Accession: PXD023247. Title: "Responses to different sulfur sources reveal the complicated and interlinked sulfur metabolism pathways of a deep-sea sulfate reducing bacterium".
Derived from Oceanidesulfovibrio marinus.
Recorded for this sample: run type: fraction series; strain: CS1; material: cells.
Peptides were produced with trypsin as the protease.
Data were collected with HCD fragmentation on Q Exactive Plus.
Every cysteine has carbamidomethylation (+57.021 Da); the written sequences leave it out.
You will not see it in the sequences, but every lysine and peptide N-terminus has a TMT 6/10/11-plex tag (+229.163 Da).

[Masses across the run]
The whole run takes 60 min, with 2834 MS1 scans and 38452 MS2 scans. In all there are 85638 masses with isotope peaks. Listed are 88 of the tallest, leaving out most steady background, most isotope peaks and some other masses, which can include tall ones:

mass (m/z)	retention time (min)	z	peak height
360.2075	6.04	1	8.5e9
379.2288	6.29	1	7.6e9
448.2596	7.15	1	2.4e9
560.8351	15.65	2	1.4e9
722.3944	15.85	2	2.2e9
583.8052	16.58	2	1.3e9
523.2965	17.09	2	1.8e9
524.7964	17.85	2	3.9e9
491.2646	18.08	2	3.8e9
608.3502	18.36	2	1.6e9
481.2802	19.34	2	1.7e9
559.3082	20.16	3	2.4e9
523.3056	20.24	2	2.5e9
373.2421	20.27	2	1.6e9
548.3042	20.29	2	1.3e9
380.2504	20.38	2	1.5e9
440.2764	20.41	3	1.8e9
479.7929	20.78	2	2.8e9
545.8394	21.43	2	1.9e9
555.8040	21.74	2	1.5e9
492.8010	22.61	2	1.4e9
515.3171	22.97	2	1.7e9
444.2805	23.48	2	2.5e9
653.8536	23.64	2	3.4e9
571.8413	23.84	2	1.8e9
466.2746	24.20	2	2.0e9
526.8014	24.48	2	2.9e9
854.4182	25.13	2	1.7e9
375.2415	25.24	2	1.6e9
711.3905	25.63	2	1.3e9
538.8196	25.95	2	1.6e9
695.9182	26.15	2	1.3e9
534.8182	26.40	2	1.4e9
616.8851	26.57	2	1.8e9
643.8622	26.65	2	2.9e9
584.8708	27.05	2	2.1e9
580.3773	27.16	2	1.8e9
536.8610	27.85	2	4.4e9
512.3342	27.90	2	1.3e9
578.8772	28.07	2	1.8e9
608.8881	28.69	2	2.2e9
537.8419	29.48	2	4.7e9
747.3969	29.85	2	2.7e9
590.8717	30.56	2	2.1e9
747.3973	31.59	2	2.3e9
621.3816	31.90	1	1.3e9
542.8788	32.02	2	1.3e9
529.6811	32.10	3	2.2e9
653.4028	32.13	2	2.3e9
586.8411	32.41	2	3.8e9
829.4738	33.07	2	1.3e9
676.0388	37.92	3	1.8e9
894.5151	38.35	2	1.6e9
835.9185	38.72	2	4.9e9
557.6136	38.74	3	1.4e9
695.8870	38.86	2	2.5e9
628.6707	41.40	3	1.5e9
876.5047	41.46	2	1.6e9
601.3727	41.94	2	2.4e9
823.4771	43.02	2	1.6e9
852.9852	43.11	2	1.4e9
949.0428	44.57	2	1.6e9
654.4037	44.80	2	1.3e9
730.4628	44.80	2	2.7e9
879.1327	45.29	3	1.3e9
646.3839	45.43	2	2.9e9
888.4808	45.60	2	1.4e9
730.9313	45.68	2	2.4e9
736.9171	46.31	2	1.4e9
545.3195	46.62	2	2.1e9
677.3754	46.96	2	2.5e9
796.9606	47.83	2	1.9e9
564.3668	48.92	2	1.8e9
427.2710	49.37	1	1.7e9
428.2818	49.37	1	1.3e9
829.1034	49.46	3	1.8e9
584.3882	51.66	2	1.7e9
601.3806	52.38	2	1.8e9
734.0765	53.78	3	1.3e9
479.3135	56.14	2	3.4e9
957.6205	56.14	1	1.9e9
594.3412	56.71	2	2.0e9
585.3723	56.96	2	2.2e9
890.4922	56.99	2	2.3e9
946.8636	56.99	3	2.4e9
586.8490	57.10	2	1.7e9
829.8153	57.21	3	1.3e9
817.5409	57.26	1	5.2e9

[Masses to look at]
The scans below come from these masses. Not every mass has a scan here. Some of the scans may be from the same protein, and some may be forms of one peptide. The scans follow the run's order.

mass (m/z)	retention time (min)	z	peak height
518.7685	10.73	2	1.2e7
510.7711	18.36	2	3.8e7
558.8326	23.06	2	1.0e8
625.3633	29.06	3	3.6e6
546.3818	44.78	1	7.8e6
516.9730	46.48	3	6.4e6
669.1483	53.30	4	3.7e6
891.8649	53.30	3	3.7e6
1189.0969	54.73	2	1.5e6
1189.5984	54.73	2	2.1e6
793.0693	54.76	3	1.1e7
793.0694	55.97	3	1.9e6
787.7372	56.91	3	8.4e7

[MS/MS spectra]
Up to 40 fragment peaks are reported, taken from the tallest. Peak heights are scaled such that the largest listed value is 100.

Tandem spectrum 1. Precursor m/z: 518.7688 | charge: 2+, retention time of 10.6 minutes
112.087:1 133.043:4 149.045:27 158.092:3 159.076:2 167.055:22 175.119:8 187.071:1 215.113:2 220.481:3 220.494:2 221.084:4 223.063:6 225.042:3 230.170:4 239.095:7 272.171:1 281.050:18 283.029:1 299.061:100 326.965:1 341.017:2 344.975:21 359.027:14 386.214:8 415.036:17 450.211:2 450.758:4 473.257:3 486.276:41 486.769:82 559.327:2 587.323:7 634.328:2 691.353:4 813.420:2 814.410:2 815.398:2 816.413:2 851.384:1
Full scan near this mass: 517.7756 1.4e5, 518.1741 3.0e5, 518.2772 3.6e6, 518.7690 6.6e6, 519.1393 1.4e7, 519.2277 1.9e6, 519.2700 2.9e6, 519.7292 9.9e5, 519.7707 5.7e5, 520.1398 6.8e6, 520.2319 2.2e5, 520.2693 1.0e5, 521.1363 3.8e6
Candidate peptides: {"EIDM(ox)AGR": 0.90}
From: Uncharacterized protein (DQK91_16265, A0A6P1ZH86)
Fragment matches: 112.087 immonium R-17, 158.092 y1-17, 175.119 y1, 215.113 y2-17, 230.170 cleaved tag, 386.214 y4-64, 450.211 y4, 486.769 p-64^2, 559.327 a3, 587.323 b3

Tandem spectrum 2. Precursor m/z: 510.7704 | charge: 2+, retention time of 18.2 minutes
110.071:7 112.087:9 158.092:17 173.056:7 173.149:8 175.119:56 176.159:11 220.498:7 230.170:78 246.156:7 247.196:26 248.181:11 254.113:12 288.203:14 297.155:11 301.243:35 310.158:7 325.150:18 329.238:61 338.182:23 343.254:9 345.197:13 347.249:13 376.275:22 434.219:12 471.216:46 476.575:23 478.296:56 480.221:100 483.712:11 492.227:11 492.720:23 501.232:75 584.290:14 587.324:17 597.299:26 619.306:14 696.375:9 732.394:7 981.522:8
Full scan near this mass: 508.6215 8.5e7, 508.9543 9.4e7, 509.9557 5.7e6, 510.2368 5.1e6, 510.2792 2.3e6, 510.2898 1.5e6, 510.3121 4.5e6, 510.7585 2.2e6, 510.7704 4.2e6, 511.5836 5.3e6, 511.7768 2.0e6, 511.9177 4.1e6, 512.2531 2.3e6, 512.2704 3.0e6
Against scan 1, this peptide measures about 16.00 Da lighter. The peaks in common include scan 1's b3 and y1. Moved by the same mass: scan 1's y4 to 434.219.
Candidate peptides: {"EIDMAGR": 0.85}
From: Uncharacterized protein (DQK91_16265, A0A6P1ZH86)
Fragment matches: 112.087 immonium R-17, 158.092 y1-17, 175.119 y1, 230.170 cleaved tag, 434.219 y4, 587.324 b3

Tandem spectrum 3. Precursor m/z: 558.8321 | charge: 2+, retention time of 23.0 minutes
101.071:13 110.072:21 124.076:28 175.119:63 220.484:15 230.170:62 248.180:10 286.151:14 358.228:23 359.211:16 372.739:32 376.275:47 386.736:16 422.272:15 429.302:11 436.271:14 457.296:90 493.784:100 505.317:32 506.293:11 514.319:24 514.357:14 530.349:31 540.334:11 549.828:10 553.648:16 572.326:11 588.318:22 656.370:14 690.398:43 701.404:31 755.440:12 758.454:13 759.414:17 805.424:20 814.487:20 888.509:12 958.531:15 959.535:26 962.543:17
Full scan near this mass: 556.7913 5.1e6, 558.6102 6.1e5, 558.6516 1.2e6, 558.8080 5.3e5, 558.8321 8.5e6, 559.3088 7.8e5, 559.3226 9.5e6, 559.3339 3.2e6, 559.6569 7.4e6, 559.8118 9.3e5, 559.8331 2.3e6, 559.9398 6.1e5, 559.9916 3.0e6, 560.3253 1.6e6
Candidate peptides: {"EAASILQR": 0.99}
From: Uncharacterized protein (DQK91_16265, A0A6P1ZH86)
Fragment matches: 101.071 immonium Q, 175.119 y1, 230.170 cleaved tag, 286.151 y2-17, 359.211 b1, 549.828 p-18^2, 588.318 b4, 701.404 b5, 758.454 y7, 814.487 b6

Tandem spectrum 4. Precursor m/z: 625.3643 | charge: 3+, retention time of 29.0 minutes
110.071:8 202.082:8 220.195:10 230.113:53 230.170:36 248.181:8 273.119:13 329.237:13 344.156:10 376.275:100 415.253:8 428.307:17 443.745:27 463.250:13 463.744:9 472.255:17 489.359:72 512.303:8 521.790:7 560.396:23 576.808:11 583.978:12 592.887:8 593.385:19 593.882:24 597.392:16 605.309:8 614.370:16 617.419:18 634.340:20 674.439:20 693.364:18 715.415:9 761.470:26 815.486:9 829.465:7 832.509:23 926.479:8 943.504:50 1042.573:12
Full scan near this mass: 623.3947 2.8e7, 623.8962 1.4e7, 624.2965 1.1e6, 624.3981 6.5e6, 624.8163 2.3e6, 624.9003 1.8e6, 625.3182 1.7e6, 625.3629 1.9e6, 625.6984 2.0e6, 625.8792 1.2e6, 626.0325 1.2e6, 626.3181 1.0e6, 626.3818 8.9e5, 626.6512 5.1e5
Candidate peptides: {"VVGETNGGVASNAIK": 0.99}
From: Uncharacterized protein (DQK91_16265, A0A6P1ZH86)
Fragment matches: 202.082 int SN, 230.170 cleaved tag, 273.119 int TNG, 329.237 b1, 344.156 int ASNA, 376.275 y1, 428.307 b2, 489.359 y2, 560.396 y3, 614.370 b4, 674.439 y4, 715.415 b5, 761.470 y5, 815.486 y6-17, 829.465 b6, 832.509 y6, 926.479 b8-17, 943.504 b8, 1042.573 b9

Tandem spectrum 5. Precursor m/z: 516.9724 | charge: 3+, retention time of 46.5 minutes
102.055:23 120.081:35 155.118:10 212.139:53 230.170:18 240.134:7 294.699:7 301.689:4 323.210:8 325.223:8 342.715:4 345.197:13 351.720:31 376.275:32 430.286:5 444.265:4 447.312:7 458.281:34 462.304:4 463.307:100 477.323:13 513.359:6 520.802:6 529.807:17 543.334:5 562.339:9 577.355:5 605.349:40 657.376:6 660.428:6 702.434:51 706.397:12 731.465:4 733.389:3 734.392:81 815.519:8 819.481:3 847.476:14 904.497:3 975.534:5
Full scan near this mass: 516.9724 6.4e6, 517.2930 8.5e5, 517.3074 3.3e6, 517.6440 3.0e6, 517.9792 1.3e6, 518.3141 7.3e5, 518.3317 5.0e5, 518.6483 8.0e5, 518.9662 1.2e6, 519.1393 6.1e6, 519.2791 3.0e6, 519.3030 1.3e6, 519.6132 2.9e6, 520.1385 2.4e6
Candidate peptides: {"DLFEIGT(-h2o)VSK": 0.90}
From: Lon protease (lon, A0ABX6NC79)
Fragment matches: 102.055 immonium E, 120.081 immonium F, 230.170 cleaved tag, 240.134 int GT(-h2o)V, 323.210 y4^2, 342.715 y5-18^2, 345.197 b1, 351.720 y5^2, 376.275 y1, 430.286 a2, 458.281 b2, 463.307 y2, 577.355 a3, 605.349 b3, 702.434 y5, 706.397 a4, 734.392 b4, 815.519 y6, 819.481 a5, 847.476 b5, 904.497 b6

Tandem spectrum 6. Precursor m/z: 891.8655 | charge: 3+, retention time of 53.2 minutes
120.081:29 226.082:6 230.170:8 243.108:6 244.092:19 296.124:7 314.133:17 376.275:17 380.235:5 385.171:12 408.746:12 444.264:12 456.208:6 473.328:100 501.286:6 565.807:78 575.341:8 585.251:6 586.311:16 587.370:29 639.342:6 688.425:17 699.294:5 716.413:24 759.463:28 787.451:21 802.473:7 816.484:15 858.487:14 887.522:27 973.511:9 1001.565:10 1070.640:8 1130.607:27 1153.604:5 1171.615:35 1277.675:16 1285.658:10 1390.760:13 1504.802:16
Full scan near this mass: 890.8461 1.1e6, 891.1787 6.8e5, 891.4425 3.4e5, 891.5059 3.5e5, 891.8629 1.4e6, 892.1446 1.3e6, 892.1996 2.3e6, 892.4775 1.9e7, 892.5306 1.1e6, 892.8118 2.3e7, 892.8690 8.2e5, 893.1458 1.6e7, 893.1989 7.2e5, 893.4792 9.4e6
Candidate peptides: {"ISNVSIVQPPTFPVEHILPK": 0.60}
From: Uncharacterized protein (DQK91_16265, A0A6P1ZH86), if the peptide is right
Fragment matches: 120.081 immonium F, 230.170 cleaved tag, 376.275 y1, 473.328 y2, 802.473 y12^2, 1070.640 b8
Another precursor seems to contribute: MLTLAGANEFLNPTDAAENPK (3+, m/z 892.48): 575.341 b3, 587.370 y3, 688.425 b4, 716.413 y4, 759.463 b5, 787.451 y5, 816.484 b6, 858.487 y6, 887.522 b7, 973.511 y7, 1001.565 b8, 1130.607 b9, 1171.615 y9, 1277.675 b10, 1285.658 y10, 1390.760 b11, 1504.802 b12

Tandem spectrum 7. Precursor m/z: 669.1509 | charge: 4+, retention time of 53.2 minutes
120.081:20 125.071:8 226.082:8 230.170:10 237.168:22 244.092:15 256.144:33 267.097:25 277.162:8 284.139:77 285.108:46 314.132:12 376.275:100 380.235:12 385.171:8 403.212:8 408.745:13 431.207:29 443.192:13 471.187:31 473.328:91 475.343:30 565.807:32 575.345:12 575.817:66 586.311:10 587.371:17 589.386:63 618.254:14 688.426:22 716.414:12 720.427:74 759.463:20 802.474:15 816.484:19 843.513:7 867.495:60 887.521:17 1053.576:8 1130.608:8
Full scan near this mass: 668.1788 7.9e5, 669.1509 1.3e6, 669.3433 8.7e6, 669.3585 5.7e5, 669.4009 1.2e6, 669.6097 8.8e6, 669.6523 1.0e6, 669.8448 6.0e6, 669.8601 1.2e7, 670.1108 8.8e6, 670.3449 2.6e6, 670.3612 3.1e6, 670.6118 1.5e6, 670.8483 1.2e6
Candidate peptides: {"ISNVSIVQPPTFPVEHILPK": 0.60}
From: Uncharacterized protein (DQK91_16265, A0A6P1ZH86), if the peptide is right
Fragment matches: 120.081 immonium F, 230.170 cleaved tag, 237.168 y2^2, 376.275 y1, 473.328 y2, 802.474 y12^2, 843.513 b6
Another precursor seems to contribute: MLTLAGANEFLNPTDAAENPK (4+, m/z 669.61): 575.345 b3, 587.371 y3, 688.426 b4, 716.414 y4, 759.463 b5, 816.484 b6, 887.521 b7, 1130.608 b9

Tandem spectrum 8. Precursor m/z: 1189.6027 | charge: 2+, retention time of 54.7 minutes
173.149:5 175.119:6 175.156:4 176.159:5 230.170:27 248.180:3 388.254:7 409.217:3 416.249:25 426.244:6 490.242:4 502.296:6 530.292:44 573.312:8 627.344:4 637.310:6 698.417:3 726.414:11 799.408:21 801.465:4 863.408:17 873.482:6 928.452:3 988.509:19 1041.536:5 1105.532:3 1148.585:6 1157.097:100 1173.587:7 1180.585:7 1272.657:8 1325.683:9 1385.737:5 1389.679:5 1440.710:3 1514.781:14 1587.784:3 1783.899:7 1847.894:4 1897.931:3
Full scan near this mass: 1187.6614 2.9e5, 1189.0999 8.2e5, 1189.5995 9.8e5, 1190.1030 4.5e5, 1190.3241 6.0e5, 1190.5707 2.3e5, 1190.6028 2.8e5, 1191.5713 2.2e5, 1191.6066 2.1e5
Candidate peptides: {"WNPVFDNAVLEPEFPM(ox)AR via the M+1 peak": 0.98}
From: Lon protease (lon, A0ABX6NC79)
Fragment matches: 175.119 y1, 230.170 cleaved tag, 388.254 a1, 416.249 b1, 426.244 y4-64, 490.242 y4, 502.296 a2, 530.292 b2, 573.312 y5-64, 627.344 b3, 637.310 y5, 698.417 a4, 726.414 b4, 799.408 y7-64, 863.408 y7, 873.482 b5, 928.452 y8-64, 988.509 b6, 1041.536 y9-64, 1105.532 y9, 1157.097 p-64^2, 1173.587 b8, 1180.585 p-17^2, 1272.657 b9, 1325.683 y12-64, 1385.737 b10, 1389.679 y12, 1440.710 y13-64, 1514.781 b11, 1587.784 y14-64, 1783.899 y16-64, 1847.894 y16, 1897.931 y17-64

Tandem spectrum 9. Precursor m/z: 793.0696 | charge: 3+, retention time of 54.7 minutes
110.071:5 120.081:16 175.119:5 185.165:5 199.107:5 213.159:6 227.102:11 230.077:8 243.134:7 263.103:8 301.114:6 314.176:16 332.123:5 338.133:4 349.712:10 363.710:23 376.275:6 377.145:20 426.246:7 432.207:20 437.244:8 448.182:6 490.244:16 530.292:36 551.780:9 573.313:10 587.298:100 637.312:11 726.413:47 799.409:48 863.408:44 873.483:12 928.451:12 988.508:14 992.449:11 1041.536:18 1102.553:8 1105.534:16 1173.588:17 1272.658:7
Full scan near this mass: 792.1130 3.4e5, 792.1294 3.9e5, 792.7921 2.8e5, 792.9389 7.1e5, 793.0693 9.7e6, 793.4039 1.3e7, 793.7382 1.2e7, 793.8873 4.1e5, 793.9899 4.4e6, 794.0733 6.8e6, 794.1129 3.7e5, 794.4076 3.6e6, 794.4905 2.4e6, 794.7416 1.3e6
Candidate peptides: {"WNPVFDNAVLEPEFPM(ox)AR": 0.99}
From: Lon protease (lon, A0ABX6NC79)
Fragment matches: 120.081 immonium F, 175.119 y1, 185.165 int VL-28, 199.107 int EP-28, 213.159 int VL, 227.102 int EP, 230.077 int DN, 243.134 int LE, 263.103 int FD, 301.114 int DNA, 377.145 int FDN, 426.246 y4-64, 432.207 y7^2, 448.182 int FDNA, 490.244 y4, 530.292 b2, 573.313 y5-64, 637.312 y5, 726.413 b4, 799.409 y7-64, 863.408 y7, 873.483 b5, 928.451 y8-64, 988.508 b6, 992.449 y8, 1041.536 y9-64, 1102.553 b7, 1105.534 y9, 1173.588 b8, 1272.658 b9

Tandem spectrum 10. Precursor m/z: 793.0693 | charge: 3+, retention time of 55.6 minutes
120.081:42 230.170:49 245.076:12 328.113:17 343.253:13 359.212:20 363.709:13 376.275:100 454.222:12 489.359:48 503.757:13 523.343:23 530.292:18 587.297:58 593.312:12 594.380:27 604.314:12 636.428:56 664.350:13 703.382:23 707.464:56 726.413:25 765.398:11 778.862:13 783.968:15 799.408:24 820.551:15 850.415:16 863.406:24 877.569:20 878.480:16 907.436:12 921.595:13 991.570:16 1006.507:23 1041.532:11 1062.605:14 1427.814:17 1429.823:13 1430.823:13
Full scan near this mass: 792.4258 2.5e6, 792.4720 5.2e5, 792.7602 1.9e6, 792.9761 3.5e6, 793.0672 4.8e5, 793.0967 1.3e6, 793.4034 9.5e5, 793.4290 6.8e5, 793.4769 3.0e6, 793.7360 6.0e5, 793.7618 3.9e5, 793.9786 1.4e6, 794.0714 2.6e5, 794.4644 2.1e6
The same precursor as scan 9. Recurring here: scan 9's b2, b4 and y7.
Candidate peptides: {"WNPVFDNAVLEPEFPM(ox)AR": 0.60}
From: Lon protease (lon, A0ABX6NC79), if the peptide is right
Fragment matches: 120.081 immonium F, 230.170 cleaved tag, 530.292 b2, 726.413 b4, 799.408 y7-64, 863.406 y7, 1041.532 y9-64
Another precursor seems to contribute: ESFATLLAFK (2+, m/z 792.97): 376.275 y1, 523.343 y2, 593.312 b3, 594.380 y3, 664.350 b4, 707.464 y4, 765.398 b5, 820.551 y5, 878.480 b6, 921.595 y6, 991.570 b7, 1062.605 b8

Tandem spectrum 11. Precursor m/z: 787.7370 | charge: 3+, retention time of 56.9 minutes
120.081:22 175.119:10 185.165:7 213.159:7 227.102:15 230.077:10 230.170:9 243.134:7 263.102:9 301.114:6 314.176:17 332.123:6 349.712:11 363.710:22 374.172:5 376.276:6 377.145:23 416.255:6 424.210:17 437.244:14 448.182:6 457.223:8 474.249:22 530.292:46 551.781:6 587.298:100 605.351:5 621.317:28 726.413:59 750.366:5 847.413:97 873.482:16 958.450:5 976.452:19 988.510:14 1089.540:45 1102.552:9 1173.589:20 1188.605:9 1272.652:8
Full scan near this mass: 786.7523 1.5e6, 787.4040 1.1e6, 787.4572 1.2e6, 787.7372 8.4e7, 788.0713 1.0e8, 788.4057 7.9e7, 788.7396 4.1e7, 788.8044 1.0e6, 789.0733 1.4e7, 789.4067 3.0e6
Relative to scan 9, this peptide measures about 16.00 Da lighter. Recurring here: scan 9's b2, b4, b5, b6, b7, b8, b9 and y1. Shifted by that mass, divided by the ion's charge: scan 9's y4 to 474.249, y5 to 621.317, y7 to 847.413, y7^2 to 424.210, y8 to 976.452.
Candidate peptides: {"WNPVFDNAVLEPEFPMAR": 0.99}
From: Lon protease (lon, A0ABX6NC79)
Fragment matches: 120.081 immonium F, 175.119 y1, 185.165 int VL-28, 213.159 int VL, 227.102 int EP, 230.077 int DN, 230.170 cleaved tag, 243.134 int LE, 263.102 int FD, 301.114 int DNA, 374.172 int PEF, 377.145 int FDN, 424.210 y7^2, 448.182 int FDNA, 457.223 y4-17, 474.249 y4, 530.292 b2, 621.317 y5, 726.413 b4, 750.366 y6, 847.413 y7, 873.482 b5, 958.450 y8-18, 976.452 y8, 988.510 b6, 1089.540 y9, 1102.552 b7, 1173.589 b8, 1188.605 y10, 1272.652 b9

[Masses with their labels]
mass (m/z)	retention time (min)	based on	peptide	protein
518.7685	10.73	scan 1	EIDM(ox)AGR	Uncharacterized protein (A0A6P1ZH86)
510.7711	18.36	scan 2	EIDMAGR	Uncharacterized protein (A0A6P1ZH86)
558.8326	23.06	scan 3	EAASILQR	Uncharacterized protein (A0A6P1ZH86)
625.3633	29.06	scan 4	VVGETNGGVASNAIK	Uncharacterized protein (A0A6P1ZH86)
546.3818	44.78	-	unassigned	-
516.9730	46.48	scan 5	DLFEIGT(-h2o)VSK	lon
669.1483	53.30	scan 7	ISNVSIVQPPTFPVEHILPK (uncertain)	Uncharacterized protein (A0A6P1ZH86), if the peptide is right
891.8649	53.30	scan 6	ISNVSIVQPPTFPVEHILPK (uncertain)	Uncharacterized protein (A0A6P1ZH86), if the peptide is right
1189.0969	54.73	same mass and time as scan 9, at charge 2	WNPVFDNAVLEPEFPM(ox)AR	lon
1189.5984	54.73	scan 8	WNPVFDNAVLEPEFPM(ox)AR via the M+1 peak	lon
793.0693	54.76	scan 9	WNPVFDNAVLEPEFPM(ox)AR	lon
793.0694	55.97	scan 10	WNPVFDNAVLEPEFPM(ox)AR (uncertain)	lon, if the peptide is right
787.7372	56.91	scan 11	WNPVFDNAVLEPEFPMAR	lon

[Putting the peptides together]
- Scans 1, 2, 3 and 4: 3 peptides of Uncharacterized protein (DQK91_16265, A0A6P1ZH86). These scans cover residues 480-487, 567-581 and 591-597 of its 793 residues. Scans 6 and 7 may belong here too.
- Scans 5, 8, 9 and 11: 2 peptides of Lon protease (lon, A0ABX6NC79). These scans cover residues 75-84 and 108-125 of its 822 residues. Scan 10 may belong here too.